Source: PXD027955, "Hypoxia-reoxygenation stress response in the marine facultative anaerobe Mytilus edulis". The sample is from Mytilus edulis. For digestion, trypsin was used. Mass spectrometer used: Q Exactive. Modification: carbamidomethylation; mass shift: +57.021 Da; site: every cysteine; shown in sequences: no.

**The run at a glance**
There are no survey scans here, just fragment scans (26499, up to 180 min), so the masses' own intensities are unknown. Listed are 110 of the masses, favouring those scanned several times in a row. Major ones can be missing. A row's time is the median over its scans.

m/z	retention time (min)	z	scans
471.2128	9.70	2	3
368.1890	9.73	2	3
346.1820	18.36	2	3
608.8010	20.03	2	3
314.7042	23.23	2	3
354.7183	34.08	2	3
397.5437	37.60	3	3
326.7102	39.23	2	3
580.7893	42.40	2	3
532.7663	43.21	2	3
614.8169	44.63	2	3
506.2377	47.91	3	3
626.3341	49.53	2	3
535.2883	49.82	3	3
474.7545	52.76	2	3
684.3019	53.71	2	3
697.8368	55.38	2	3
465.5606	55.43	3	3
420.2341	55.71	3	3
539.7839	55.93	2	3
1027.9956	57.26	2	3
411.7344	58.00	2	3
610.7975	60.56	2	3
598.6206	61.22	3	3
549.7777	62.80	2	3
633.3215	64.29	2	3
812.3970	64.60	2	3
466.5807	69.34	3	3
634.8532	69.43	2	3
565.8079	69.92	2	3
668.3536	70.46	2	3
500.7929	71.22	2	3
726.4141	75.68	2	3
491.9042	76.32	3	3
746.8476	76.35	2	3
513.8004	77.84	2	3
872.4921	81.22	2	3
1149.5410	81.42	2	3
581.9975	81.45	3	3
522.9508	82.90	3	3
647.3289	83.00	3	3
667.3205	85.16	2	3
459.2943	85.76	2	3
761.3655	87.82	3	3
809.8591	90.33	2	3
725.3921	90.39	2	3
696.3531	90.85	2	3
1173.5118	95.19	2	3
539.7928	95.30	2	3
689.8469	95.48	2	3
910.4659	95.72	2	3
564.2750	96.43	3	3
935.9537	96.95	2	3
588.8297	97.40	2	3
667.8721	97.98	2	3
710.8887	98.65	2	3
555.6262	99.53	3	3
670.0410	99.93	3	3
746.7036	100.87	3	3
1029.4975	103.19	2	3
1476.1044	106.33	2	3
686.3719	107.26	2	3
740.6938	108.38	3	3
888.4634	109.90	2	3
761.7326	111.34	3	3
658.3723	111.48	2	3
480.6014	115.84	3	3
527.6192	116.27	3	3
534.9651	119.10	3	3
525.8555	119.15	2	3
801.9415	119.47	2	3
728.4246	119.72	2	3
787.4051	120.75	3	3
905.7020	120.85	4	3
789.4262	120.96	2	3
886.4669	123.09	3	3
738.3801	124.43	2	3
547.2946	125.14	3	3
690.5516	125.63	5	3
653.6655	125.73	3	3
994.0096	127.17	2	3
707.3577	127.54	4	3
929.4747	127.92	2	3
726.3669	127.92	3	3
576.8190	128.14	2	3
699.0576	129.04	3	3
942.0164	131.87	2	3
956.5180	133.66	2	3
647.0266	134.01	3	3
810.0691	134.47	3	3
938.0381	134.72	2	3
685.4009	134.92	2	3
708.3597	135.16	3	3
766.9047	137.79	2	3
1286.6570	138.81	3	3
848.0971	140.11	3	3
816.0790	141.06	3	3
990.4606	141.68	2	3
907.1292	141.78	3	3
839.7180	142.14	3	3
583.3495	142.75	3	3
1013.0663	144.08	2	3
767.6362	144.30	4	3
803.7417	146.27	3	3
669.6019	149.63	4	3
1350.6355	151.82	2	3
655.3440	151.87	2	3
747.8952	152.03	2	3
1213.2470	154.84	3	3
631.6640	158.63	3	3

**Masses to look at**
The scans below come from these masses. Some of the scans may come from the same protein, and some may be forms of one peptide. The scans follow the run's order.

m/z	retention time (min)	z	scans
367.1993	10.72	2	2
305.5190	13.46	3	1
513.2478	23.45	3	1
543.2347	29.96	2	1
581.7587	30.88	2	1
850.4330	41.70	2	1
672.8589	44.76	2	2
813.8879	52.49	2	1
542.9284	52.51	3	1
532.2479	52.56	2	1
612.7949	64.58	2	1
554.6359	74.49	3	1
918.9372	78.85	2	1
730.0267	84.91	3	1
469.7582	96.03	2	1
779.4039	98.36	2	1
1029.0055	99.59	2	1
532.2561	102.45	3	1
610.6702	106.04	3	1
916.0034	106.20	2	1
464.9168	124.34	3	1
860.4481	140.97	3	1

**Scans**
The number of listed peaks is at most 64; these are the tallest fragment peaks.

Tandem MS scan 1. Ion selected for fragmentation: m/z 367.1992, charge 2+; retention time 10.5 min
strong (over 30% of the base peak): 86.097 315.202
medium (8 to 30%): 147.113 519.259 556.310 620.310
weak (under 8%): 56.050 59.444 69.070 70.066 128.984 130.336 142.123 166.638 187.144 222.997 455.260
Peptide: ITGM[+15.9949]PAK (high)
Protein: DnaK (MEDL_37204, A0A8S3T4L3)
Annotation: {"147.113": "y1", "315.202": "y3", "519.259": "y5", "620.310": "y6", "455.260": "y5-64", "556.310": "y6-64", "187.144": "a2", "70.066": "immonium P", "86.097": "immonium L/I"}

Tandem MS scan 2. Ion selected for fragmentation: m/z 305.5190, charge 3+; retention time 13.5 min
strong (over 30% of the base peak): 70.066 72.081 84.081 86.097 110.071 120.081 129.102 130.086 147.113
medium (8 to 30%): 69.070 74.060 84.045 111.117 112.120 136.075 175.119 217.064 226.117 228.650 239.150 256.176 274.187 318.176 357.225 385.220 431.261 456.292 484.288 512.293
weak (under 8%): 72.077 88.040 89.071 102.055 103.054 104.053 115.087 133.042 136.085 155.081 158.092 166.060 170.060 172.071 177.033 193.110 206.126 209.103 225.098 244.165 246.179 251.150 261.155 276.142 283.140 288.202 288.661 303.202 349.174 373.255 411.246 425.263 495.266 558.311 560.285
Peptide: VREVLGNK (high)
Protein: DnaK (MEDL_37204, A0A8S3T4L3)
Annotation: {"147.113": "y1", "74.060": "y1^2", "261.155": "y2", "318.176": "y3", "431.261": "y4", "256.176": "b2", "385.220": "b3", "193.110": "b3^2", "484.288": "b4", "129.102": "y1-18", "130.086": "y1-17", "239.150": "b2-17", "120.081": "b2-17^2", "357.225": "a3", "456.292": "a4", "172.071": "internal-GN", "72.081": "immonium V", "84.045": "immonium E-18", "84.081": "immonium K-17", "86.097": "immonium L/I", "102.055": "immonium E"}

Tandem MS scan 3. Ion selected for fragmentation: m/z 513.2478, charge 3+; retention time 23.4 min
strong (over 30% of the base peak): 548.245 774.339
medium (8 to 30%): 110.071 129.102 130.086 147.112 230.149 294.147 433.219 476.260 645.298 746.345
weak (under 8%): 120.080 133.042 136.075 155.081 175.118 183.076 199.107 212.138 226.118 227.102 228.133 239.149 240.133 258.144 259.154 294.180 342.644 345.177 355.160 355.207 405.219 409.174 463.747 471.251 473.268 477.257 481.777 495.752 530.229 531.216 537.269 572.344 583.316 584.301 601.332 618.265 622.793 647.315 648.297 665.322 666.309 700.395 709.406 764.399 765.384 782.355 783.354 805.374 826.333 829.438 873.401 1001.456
Peptide: RFEDPEVQKDM[+15.9949]K (very high)
Protein: DnaK (MEDL_37204, A0A8S3T4L3)
Annotation: {"147.112": "y1", "294.147": "y2", "409.174": "y3", "537.269": "y4", "665.322": "y5", "764.399": "y6", "495.752": "y8^2", "433.219": "b3", "548.245": "b4", "645.298": "b5", "774.339": "b6", "873.401": "b7", "1001.456": "b8", "622.793": "b10^2", "129.102": "y1-18", "130.086": "y1-17", "230.149": "y2-64", "345.177": "y3-64", "473.268": "y4-64", "601.332": "y5-64", "647.315": "y5-18", "648.297": "y5-17", "700.395": "y6-64", "829.438": "y7-64", "463.747": "y8-64^2", "530.229": "b4-18", "531.216": "b4-17", "405.219": "a3", "746.345": "a6", "199.107": "internal-PE-28", "227.102": "internal-PE", "228.133": "internal-VQ", "120.080": "immonium F"}

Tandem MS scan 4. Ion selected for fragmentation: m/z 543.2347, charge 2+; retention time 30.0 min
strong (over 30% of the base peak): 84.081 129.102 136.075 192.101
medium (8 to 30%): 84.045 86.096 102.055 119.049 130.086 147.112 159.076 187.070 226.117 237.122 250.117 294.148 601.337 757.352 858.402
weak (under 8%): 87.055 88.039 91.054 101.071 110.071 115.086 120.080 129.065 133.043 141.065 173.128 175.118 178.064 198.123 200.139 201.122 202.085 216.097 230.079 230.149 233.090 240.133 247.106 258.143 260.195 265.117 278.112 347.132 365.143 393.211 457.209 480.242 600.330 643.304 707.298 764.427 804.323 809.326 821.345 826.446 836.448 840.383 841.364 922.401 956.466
Peptide: YTNYSYM[+15.9949]K (very high)
Protein: Syndecan (MEDL_66476, A0A8S3VA31)
Annotation: {"147.112": "y1", "294.148": "y2", "457.209": "y3", "707.298": "y5", "821.345": "y6", "922.401": "y7", "265.117": "b2", "129.102": "y1-18", "130.086": "y1-17", "230.149": "y2-64", "393.211": "y3-64", "480.242": "y4-64", "643.304": "y5-64", "757.352": "y6-64", "804.323": "y6-17", "247.106": "b2-18", "237.122": "a2", "347.132": "internal-NYS-18", "365.143": "internal-NYS", "84.081": "immonium K-17", "87.055": "immonium N", "136.075": "immonium Y"}

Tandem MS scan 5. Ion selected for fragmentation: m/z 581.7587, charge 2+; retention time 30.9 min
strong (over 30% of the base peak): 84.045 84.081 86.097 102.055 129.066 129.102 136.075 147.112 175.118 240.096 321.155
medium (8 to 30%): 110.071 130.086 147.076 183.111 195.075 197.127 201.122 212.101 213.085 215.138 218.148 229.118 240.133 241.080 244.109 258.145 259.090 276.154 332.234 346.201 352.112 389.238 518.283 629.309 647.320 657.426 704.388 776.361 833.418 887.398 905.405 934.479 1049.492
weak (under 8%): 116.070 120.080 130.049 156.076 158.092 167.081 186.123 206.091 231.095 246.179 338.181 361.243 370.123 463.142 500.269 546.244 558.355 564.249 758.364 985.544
Peptide: EQEEEELEK (very high)
Protein: DNAJC11 (MEDL_44053, A0A8S3TCL9)
Annotation: {"147.112": "y1", "276.154": "y2", "389.238": "y3", "518.283": "y4", "647.320": "y5", "776.361": "y6", "905.405": "y7", "129.102": "y1-18", "130.086": "y1-17", "258.145": "y2-18", "500.269": "y4-18", "629.309": "y5-18", "887.398": "y7-18", "240.096": "b2-18", "241.080": "b2-17", "370.123": "b3-17", "102.055": "a1", "84.045": "immonium E-18", "84.081": "immonium K-17", "86.097": "immonium L/I"}

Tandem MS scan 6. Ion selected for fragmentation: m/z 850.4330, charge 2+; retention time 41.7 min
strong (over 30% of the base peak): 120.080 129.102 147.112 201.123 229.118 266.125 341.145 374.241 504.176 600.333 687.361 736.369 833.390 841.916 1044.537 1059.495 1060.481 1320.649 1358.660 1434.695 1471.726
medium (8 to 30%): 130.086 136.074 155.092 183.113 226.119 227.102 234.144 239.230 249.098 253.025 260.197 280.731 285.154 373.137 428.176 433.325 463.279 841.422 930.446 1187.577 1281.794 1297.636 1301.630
Peptide: EVLGNKENESPENIK (high)
Protein: DnaK (MEDL_37204, A0A8S3T4L3)
Annotation: {"147.112": "y1", "260.197": "y2", "374.241": "y3", "600.333": "y5", "687.361": "y6", "930.446": "y8", "1059.495": "y9", "1187.577": "y10", "1301.630": "y11", "1358.660": "y12", "1471.726": "y13", "736.369": "y13^2", "229.118": "b2", "129.102": "y1-18", "130.086": "y1-17", "201.123": "a2", "841.422": "prec-18^2", "841.916": "prec-17^2", "227.102": "internal-PE", "285.154": "internal-LGN", "341.145": "internal-PEN", "373.137": "internal-ENE", "428.176": "internal-NESP"}

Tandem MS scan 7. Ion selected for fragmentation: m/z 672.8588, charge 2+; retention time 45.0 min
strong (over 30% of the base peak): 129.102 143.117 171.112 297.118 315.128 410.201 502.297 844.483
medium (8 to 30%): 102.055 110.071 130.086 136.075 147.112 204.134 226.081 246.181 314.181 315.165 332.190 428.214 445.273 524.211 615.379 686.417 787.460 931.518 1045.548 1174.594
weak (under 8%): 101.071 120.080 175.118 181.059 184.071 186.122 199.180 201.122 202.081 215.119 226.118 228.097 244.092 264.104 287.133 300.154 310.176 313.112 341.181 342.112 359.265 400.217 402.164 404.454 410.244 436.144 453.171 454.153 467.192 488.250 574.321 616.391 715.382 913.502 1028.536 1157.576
Peptide: AVENSGTAIGIQGK (very high)
Protein: Proteasome subunit alpha type (MEDL_35177, A0A8S3STA3)
Annotation: {"147.112": "y1", "204.134": "y2", "332.190": "y3", "445.273": "y4", "502.297": "y5", "615.379": "y6", "686.417": "y7", "787.460": "y8", "844.483": "y9", "931.518": "y10", "1045.548": "y11", "1174.594": "y12", "171.112": "b2", "300.154": "b3", "129.102": "y1-18", "130.086": "y1-17", "186.122": "y2-18", "314.181": "y3-18", "315.165": "y3-17", "913.502": "y10-18", "1028.536": "y11-17", "1157.576": "y12-17", "143.117": "a2", "184.071": "internal-NS-18", "202.081": "internal-NS", "226.081": "internal-EN-18", "244.092": "internal-EN", "101.071": "immonium Q", "102.055": "immonium E"}

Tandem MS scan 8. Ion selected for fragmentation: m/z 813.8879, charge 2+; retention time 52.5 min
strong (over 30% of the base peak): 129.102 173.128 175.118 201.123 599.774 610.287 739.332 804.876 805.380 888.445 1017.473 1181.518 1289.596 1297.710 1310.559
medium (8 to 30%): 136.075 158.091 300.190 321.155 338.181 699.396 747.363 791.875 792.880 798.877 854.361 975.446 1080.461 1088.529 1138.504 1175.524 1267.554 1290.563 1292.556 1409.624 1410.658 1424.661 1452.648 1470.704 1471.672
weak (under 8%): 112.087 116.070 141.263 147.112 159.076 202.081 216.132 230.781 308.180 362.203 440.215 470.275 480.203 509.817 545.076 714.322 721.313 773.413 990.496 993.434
Peptide: SIVETSRDEASNYR (very high)
Protein: Proteasome subunit alpha type (MEDL_35177, A0A8S3STA3)
Annotation: {"175.118": "y1", "338.181": "y2", "610.287": "y5", "739.332": "y6", "854.361": "y7", "599.774": "y10^2", "201.123": "b2", "300.190": "b3", "773.413": "b7", "888.445": "b8", "1017.473": "b9", "1088.529": "b10", "1289.596": "b12", "1452.648": "b13", "158.091": "y1-17", "321.155": "y2-17", "721.313": "y6-18", "993.434": "y8-17", "1080.461": "y9-17", "1181.518": "y10-17", "1310.559": "y11-17", "1409.624": "y12-17", "173.128": "a2", "1424.661": "a13", "804.876": "prec-18^2", "805.380": "prec-17^2", "159.076": "internal-AS", "202.081": "internal-SN", "112.087": "immonium R-17", "136.075": "immonium Y"}

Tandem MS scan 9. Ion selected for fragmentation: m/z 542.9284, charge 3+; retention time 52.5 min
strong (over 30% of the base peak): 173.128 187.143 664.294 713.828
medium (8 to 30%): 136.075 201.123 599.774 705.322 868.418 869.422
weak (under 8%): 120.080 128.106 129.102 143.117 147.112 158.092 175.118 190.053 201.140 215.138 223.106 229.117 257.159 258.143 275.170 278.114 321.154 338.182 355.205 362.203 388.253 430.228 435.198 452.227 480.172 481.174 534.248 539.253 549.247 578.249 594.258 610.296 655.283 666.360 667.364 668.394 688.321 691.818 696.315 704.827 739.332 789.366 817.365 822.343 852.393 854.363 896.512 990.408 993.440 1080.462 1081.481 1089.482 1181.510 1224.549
Same neutral mass as scan 8, at another charge and at about the same time. Shared peaks include scan 8's b2, y1, y2, y5, y6, y7 and y10^2.
Peptide: SIVETSRDEASNYR (very high)
Protein: Proteasome subunit alpha type (MEDL_35177, A0A8S3STA3)
Annotation: {"175.118": "y1", "338.182": "y2", "452.227": "y3", "539.253": "y4", "610.296": "y5", "739.332": "y6", "854.363": "y7", "549.247": "y9^2", "599.774": "y10^2", "664.294": "y11^2", "713.828": "y12^2", "201.123": "b2", "158.092": "y1-17", "321.154": "y2-17", "435.198": "y3-17", "993.440": "y8-17", "1080.462": "y9-17", "1181.510": "y10-17", "655.283": "y11-18^2", "704.827": "y12-18^2", "705.322": "y12-17^2", "173.128": "a2", "229.117": "internal-VE", "278.114": "internal-NY", "136.075": "immonium Y"}

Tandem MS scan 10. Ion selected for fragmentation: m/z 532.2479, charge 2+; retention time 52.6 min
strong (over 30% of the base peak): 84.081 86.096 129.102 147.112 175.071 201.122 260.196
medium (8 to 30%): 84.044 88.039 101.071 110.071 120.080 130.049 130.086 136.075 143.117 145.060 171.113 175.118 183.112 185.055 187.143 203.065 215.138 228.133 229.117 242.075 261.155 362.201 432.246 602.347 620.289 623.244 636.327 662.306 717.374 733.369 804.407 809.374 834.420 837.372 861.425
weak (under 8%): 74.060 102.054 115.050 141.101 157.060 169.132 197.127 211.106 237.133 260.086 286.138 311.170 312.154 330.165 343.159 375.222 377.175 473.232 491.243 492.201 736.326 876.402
Peptide: DSGSDGIGDIK (very high)
Protein: MalZ (MEDL_55119, A0A8S3UL45)
Annotation: {"147.112": "y1", "260.196": "y2", "375.222": "y3", "432.246": "y4", "602.347": "y6", "717.374": "y7", "804.407": "y8", "861.425": "y9", "203.065": "b2", "260.086": "b3", "129.102": "y1-18", "130.086": "y1-17", "185.055": "b2-18", "242.075": "b3-18", "88.039": "a1", "175.071": "a2", "228.133": "internal-GIG", "286.138": "internal-DGI", "343.159": "internal-DGIG", "84.081": "immonium K-17", "86.096": "immonium L/I"}

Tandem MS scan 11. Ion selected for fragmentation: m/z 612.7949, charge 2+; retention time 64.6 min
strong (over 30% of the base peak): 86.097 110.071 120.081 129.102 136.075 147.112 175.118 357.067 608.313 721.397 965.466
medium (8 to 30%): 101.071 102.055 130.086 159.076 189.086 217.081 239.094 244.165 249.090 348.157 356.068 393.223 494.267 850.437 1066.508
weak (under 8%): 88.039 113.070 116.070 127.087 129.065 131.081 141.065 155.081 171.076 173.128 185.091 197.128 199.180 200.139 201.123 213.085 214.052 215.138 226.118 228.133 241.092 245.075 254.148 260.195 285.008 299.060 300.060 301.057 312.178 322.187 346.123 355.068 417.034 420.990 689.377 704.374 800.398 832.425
Peptide: ASTDEINTAFR (very high)
Protein: DNAJC11 (MEDL_44053, A0A8S3TCL9)
Annotation: {"175.118": "y1", "322.187": "y2", "393.223": "y3", "494.267": "y4", "608.313": "y5", "721.397": "y6", "850.437": "y7", "965.466": "y8", "1066.508": "y9", "159.076": "b2", "704.374": "y6-17", "832.425": "y7-18", "141.065": "b2-18", "131.081": "a2", "171.076": "internal-ST-18", "189.086": "internal-ST", "200.139": "internal-IN-28", "217.081": "internal-TD", "228.133": "internal-IN", "245.075": "internal-DE", "346.123": "internal-TDE", "86.097": "immonium L/I", "88.039": "immonium D", "102.055": "immonium E", "120.081": "immonium F"}

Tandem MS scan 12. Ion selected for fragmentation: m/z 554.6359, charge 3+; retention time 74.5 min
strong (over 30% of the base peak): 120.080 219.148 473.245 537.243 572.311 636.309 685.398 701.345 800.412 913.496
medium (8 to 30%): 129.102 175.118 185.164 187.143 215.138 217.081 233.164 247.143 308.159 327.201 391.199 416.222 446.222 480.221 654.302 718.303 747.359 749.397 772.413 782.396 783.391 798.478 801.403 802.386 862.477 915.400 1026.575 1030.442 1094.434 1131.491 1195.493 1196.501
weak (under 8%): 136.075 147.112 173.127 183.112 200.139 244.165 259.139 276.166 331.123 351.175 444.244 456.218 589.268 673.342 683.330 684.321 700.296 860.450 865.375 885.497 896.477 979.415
Peptide: KSDIQEVILVGGM[+15.9949]TR (very high)
Protein: DnaK (MEDL_37204, A0A8S3T4L3)
Annotation: {"175.118": "y1", "276.166": "y2", "480.221": "y4", "537.243": "y5", "636.309": "y6", "749.397": "y7", "862.477": "y8", "444.244": "b4", "701.345": "b6", "351.175": "b6^2", "800.412": "b7", "913.496": "b8", "1026.575": "b9", "259.139": "y2-17", "416.222": "y4-64", "473.245": "y5-64", "572.311": "y6-64", "685.398": "y7-64", "798.478": "y8-64", "683.330": "b6-18", "684.321": "b6-17", "782.396": "b7-18", "783.391": "b7-17", "896.477": "b8-17", "772.413": "a7", "885.497": "a8", "327.201": "internal-LVGG"}

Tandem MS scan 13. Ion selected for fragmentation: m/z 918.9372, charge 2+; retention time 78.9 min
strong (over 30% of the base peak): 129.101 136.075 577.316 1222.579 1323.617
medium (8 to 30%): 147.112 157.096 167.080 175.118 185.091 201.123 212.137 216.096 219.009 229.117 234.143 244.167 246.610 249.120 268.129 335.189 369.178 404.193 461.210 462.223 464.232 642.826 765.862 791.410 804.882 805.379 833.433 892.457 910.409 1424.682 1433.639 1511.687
Peptide: DLPSTTSENTDVLETSK (very high)
Protein: Rab9 effector protein with kelch motifs (MEDL_62595, A0A8S3V9R6)
Annotation: {"147.112": "y1", "234.143": "y2", "335.189": "y3", "464.232": "y4", "577.316": "y5", "791.410": "y7", "892.457": "y8", "1222.579": "y11", "1323.617": "y12", "1511.687": "y14", "804.882": "y15^2", "229.117": "b2", "129.101": "y1-18", "201.123": "a2", "157.096": "internal-PS-28", "167.080": "internal-PS-18", "185.091": "internal-PS", "216.096": "internal-NT", "805.379": "y15^2 isotope"}

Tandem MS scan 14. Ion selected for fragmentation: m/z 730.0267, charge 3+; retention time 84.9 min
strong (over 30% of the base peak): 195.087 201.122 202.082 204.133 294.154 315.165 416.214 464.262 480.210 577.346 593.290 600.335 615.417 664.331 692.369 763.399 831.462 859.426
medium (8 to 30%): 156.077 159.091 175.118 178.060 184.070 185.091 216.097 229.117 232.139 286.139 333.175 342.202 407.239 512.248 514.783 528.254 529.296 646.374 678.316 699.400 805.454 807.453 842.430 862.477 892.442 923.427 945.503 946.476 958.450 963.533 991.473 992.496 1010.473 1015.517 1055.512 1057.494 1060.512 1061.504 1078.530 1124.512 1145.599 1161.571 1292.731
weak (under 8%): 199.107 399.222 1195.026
Peptide: GHVIGIDLGTTNSCVAIM[+15.9949]EGK (very high)
Protein: DnaK (MEDL_37204, A0A8S3T4L3)
Annotation: {"204.133": "y2", "333.175": "y3", "480.210": "y4", "593.290": "y5", "664.331": "y6", "763.399": "y7", "923.427": "y8", "1010.473": "y9", "1124.512": "y10", "195.087": "b2", "294.154": "b3", "407.239": "b4", "464.262": "b5", "577.346": "b6", "692.369": "b7", "805.454": "b8", "862.477": "b9", "963.533": "b10", "315.165": "y3-18", "416.214": "y4-64", "529.296": "y5-64", "600.335": "y6-64", "699.400": "y7-64", "859.426": "y8-64", "1060.512": "y10-64", "945.503": "b10-18", "184.070": "internal-NS-18", "201.122": "internal-ID-28", "202.082": "internal-NS", "216.097": "internal-TN", "229.117": "internal-ID", "286.139": "internal-GID", "342.202": "internal-IDL", "399.222": "internal-IGID"}

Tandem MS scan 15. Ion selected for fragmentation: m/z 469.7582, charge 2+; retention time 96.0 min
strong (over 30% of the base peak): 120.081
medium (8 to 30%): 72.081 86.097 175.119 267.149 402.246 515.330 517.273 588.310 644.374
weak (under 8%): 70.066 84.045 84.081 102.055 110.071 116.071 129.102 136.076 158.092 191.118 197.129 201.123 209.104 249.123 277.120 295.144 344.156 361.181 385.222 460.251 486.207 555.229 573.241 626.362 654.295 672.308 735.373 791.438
Peptide: FFELGGLR (very high)
Protein: Nucleotide exchange factor SIL1 (MEDL_2372, A0A8S3PYT8)
Annotation: {"175.119": "y1", "402.246": "y4", "515.330": "y5", "644.374": "y6", "791.438": "y7", "295.144": "b2", "158.092": "y1-17", "385.222": "y4-17", "626.362": "y6-18", "267.149": "a2", "249.123": "internal-FE-28", "277.120": "internal-FE", "84.045": "immonium E-18", "86.097": "immonium L/I", "102.055": "immonium E", "120.081": "immonium F"}

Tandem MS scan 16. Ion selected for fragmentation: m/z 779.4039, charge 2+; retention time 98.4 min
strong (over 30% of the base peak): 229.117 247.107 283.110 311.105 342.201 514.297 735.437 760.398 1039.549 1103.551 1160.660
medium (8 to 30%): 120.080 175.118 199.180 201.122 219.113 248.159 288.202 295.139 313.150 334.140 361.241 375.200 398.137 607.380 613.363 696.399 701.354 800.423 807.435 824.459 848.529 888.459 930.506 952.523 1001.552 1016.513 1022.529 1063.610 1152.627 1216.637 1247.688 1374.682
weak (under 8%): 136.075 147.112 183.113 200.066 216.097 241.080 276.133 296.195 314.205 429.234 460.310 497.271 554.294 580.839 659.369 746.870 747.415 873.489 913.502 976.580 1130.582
Peptide: M[+15.9949]YSPSQIGAFVLTK (very high)
Protein: DnaK (MEDL_37204, A0A8S3T4L3)
Annotation: {"147.112": "y1", "248.159": "y2", "361.241": "y3", "460.310": "y4", "607.380": "y5", "735.437": "y7", "848.529": "y8", "976.580": "y9", "1063.610": "y10", "1160.660": "y11", "580.839": "y11^2", "1247.688": "y12", "311.105": "b2", "398.137": "b3", "247.107": "b2-64", "334.140": "b3-64", "283.110": "a2", "276.133": "internal-GAF", "295.139": "internal-PSQ-18", "296.195": "internal-VLT-18", "313.150": "internal-PSQ", "314.205": "internal-VLT", "375.200": "internal-GAFV", "554.294": "internal-PSQIGA", "120.080": "immonium F", "136.075": "immonium Y"}

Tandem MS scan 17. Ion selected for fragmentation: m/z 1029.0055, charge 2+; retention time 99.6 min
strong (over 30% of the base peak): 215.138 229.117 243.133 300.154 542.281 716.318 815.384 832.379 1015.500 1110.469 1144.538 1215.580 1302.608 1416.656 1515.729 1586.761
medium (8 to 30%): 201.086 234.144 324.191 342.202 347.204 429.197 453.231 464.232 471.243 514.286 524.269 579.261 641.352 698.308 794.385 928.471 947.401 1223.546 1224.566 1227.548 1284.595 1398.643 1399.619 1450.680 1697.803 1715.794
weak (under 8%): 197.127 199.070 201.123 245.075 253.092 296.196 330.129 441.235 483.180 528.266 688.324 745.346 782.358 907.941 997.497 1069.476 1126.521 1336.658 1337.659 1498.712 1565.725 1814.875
Peptide: EIVEAVNSAESIVHDTESK (very high)
Protein: DnaK (MEDL_37204, A0A8S3T4L3)
Annotation: {"234.144": "y2", "464.232": "y4", "579.261": "y5", "716.318": "y6", "815.384": "y7", "928.471": "y8", "1015.500": "y9", "1144.538": "y10", "1215.580": "y11", "1302.608": "y12", "1416.656": "y13", "1515.729": "y14", "1586.761": "y15", "1715.794": "y16", "1814.875": "y17", "907.941": "y17^2", "243.133": "b2", "342.202": "b3", "471.243": "b4", "542.281": "b5", "641.352": "b6", "698.308": "y6-18", "997.497": "y9-18", "1284.595": "y12-18", "1398.643": "y13-18", "1399.619": "y13-17", "1697.803": "y16-18", "324.191": "b3-18", "453.231": "b4-18", "524.269": "b5-18", "215.138": "a2", "514.286": "a5", "201.086": "internal-EA", "201.123": "internal-SI", "229.117": "internal-VE", "253.092": "internal-HD", "300.154": "internal-VEA", "483.180": "internal-HDTE"}

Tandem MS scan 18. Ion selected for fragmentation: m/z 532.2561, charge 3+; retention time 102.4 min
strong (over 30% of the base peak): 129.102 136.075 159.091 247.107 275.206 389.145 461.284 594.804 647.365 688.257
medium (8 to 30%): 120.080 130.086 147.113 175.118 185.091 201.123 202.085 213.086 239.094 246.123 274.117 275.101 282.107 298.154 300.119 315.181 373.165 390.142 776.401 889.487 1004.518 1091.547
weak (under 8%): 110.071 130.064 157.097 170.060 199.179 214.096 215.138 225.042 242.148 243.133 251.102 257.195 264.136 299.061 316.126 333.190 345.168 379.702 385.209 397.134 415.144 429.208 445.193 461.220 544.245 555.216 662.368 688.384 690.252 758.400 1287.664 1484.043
Peptide: QYDPSDLEWWKK (very high)
Protein: MalZ (MEDL_55119, A0A8S3UL45)
Annotation: {"147.113": "y1", "275.206": "y2", "461.284": "y3", "647.365": "y4", "776.401": "y5", "889.487": "y6", "1004.518": "y7", "1091.547": "y8", "594.804": "y9^2", "129.102": "y1-18", "130.086": "y1-17", "257.195": "y2-18", "758.400": "y5-18", "379.702": "y5-18^2", "274.117": "b2-18", "275.101": "b2-17", "389.145": "b3-18", "688.257": "b6-18", "264.136": "a2", "157.097": "internal-PS-28", "185.091": "internal-PS", "213.086": "internal-DP", "215.138": "internal-LE-28", "243.133": "internal-LE", "282.107": "internal-DPS-18", "300.119": "internal-DPS", "315.181": "internal-WK", "316.126": "internal-EW", "345.168": "internal-WW-28", "373.165": "internal-WW", "415.144": "internal-DPSD", "429.208": "internal-LEW", "445.193": "internal-SDLE", "136.075": "immonium Y", "159.091": "immonium W"}

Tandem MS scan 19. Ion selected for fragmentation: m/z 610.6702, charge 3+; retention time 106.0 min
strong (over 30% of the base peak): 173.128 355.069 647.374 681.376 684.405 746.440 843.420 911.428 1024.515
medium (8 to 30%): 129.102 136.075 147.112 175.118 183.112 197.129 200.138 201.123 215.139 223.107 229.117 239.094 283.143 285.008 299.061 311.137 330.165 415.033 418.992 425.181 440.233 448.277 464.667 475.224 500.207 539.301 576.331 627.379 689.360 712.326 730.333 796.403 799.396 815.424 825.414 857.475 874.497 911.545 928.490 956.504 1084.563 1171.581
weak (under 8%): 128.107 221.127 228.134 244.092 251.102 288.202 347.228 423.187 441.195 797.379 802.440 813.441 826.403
Peptide: EIDRDTLIQVAQTSLK (very high)
Protein: CCT6 (MEDL_17464, A0A8S3R0A9)
Annotation: {"147.112": "y1", "347.228": "y3", "448.277": "y4", "576.331": "y5", "647.374": "y6", "746.440": "y7", "874.497": "y8", "730.333": "b6", "843.420": "b7", "956.504": "b8", "1084.563": "b9", "129.102": "y1-18", "857.475": "y8-17", "712.326": "b6-18", "825.414": "b7-18", "215.139": "a2", "330.165": "a3", "815.424": "a7"}
Apparently also in the isolation window: TVELDTFLDDAAVQHR [z=3] - y1 175.118, b2 201.123, y3 440.233, y4 539.301, y6 681.376, y7 796.403, y8 911.428, y9 1024.515, y10 1171.581

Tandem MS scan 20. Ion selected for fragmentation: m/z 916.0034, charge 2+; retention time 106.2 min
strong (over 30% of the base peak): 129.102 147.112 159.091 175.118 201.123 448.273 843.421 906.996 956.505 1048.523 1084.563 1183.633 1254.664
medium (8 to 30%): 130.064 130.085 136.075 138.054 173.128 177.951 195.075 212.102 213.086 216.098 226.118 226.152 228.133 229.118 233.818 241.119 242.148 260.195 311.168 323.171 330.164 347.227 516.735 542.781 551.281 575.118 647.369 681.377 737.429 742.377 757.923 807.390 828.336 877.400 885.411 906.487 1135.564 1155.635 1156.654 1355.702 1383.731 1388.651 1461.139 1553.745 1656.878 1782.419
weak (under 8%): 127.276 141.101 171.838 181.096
Peptide: EIDRDTLIQVAQTSLK with an M+1 precursor (very high)
Protein: CCT6 (MEDL_17464, A0A8S3R0A9)
Annotation: {"147.112": "y1", "260.195": "y2", "347.227": "y3", "448.273": "y4", "647.369": "y6", "843.421": "b7", "956.505": "b8", "1084.563": "b9", "542.781": "b9^2", "1183.633": "b10", "1254.664": "b11", "742.377": "b13^2", "129.102": "y1-18", "130.085": "y1-17", "330.164": "a3", "1155.635": "a10", "906.487": "prec-18^2", "906.996": "prec-17^2", "173.128": "internal-SL-28", "201.123": "internal-SL", "228.133": "internal-QV", "229.118": "internal-ID", "242.148": "internal-IQ"}

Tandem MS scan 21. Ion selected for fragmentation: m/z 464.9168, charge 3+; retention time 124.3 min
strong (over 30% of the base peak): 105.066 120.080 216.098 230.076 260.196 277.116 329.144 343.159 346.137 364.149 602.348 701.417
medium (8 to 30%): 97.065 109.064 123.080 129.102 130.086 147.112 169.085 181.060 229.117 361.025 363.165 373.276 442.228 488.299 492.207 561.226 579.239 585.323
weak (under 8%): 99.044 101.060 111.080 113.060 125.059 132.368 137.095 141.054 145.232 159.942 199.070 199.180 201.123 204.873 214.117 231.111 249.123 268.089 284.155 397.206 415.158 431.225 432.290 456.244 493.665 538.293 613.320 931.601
Peptide: SQFESIVNDLIK (very high)
Protein: DnaK (MEDL_37204, A0A8S3T4L3)
Annotation: {"147.112": "y1", "260.196": "y2", "373.276": "y3", "602.348": "y5", "701.417": "y6", "216.098": "b2", "363.165": "b3", "492.207": "b4", "579.239": "b5", "129.102": "y1-18", "130.086": "y1-17", "585.323": "y5-17", "199.070": "b2-17", "346.137": "b3-17", "561.226": "b5-18", "201.123": "internal-SI", "214.117": "internal-VN", "229.117": "internal-DL", "230.076": "internal-ND", "249.123": "internal-FE-28", "277.116": "internal-FE", "329.144": "internal-VND", "343.159": "internal-NDL", "364.149": "internal-FES", "442.228": "internal-IVND", "456.244": "internal-NDLI", "120.080": "immonium F"}

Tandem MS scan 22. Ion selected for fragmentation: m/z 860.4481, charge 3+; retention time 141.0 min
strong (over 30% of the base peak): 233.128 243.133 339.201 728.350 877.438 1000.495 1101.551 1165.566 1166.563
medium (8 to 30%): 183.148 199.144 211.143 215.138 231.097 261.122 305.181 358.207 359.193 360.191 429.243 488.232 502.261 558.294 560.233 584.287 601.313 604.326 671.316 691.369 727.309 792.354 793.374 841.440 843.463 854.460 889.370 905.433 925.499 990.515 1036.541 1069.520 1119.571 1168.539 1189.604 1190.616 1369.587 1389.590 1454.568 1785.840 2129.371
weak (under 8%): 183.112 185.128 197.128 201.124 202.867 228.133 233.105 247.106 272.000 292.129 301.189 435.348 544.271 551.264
Peptide: IELSSALQTEINLPYLTM[+15.9949]DAGGPK with an M+2 precursor (high)
Protein: DnaK (MEDL_37204, A0A8S3T4L3)
Annotation: {"301.189": "y3", "358.207": "y4", "429.243": "y5", "544.271": "y6", "792.354": "y8", "905.433": "y9", "1165.566": "y11", "243.133": "b2", "601.313": "b6", "728.350": "y8-64", "841.440": "y9-64", "1101.551": "y11-64", "925.499": "b9-18", "215.138": "a2", "359.193": "internal-LSSA", "1166.563": "y11 isotope"}

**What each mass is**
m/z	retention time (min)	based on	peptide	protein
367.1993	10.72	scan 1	ITGM[+15.9949]PAK	DnaK (A0A8S3T4L3)
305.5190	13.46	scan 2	VREVLGNK	DnaK (A0A8S3T4L3)
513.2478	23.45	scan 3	RFEDPEVQKDM[+15.9949]K	DnaK (A0A8S3T4L3)
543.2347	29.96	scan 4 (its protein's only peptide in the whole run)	YTNYSYM[+15.9949]K	Syndecan (A0A8S3VA31) (rests on one peptide)
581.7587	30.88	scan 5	EQEEEELEK	DNAJC11 (A0A8S3TCL9)
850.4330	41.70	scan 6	EVLGNKENESPENIK	DnaK (A0A8S3T4L3)
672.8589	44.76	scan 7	AVENSGTAIGIQGK	Proteasome subunit alpha type (A0A8S3STA3)
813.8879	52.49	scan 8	SIVETSRDEASNYR	Proteasome subunit alpha type (A0A8S3STA3)
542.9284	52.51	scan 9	SIVETSRDEASNYR	Proteasome subunit alpha type (A0A8S3STA3)
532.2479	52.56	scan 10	DSGSDGIGDIK	MalZ (A0A8S3UL45)
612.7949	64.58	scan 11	ASTDEINTAFR	DNAJC11 (A0A8S3TCL9)
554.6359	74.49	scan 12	KSDIQEVILVGGM[+15.9949]TR	DnaK (A0A8S3T4L3)
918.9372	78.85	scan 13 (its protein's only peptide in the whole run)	DLPSTTSENTDVLETSK	Rab9 effector protein with kelch motifs (A0A8S3V9R6) (rests on one peptide)
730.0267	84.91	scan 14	GHVIGIDLGTTNSCVAIM[+15.9949]EGK	DnaK (A0A8S3T4L3)
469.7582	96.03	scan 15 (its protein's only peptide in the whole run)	FFELGGLR	Nucleotide exchange factor SIL1 (A0A8S3PYT8) (rests on one peptide)
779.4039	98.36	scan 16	M[+15.9949]YSPSQIGAFVLTK	DnaK (A0A8S3T4L3)
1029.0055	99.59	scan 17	EIVEAVNSAESIVHDTESK	DnaK (A0A8S3T4L3)
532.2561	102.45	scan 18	QYDPSDLEWWKK	MalZ (A0A8S3UL45)
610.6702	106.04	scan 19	EIDRDTLIQVAQTSLK	CCT6 (A0A8S3R0A9)
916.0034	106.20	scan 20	EIDRDTLIQVAQTSLK with an M+1 precursor	CCT6 (A0A8S3R0A9)
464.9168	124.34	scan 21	SQFESIVNDLIK	DnaK (A0A8S3T4L3)
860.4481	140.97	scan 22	IELSSALQTEINLPYLTM[+15.9949]DAGGPK with an M+2 precursor	DnaK (A0A8S3T4L3)

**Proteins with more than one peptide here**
- Scans 1, 2, 3, 6, 12, 14, 16, 17, 21 and 22: 10 peptides of DnaK (MEDL_37204, A0A8S3T4L3). These scans cover residues 51-71, 98-104, 125-136, 158-171, 315-338, 347-358, 375-389, 577-595 and 618-634 of its 697 residues.
- Scans 5 and 11: 2 peptides of DNAJC11 (MEDL_44053, A0A8S3TCL9). These scans cover residues 25-35 and 410-418 of its 542 residues.
- Scans 7, 8 and 9: 2 peptides of Proteasome subunit alpha type (MEDL_35177, A0A8S3STA3). These scans cover residues 30-43 and 87-100 of its 255 residues.
- Scans 10 and 18: 2 peptides of MalZ (MEDL_55119, A0A8S3UL45). These scans cover residues 49-60 and 73-83 of its 563 residues.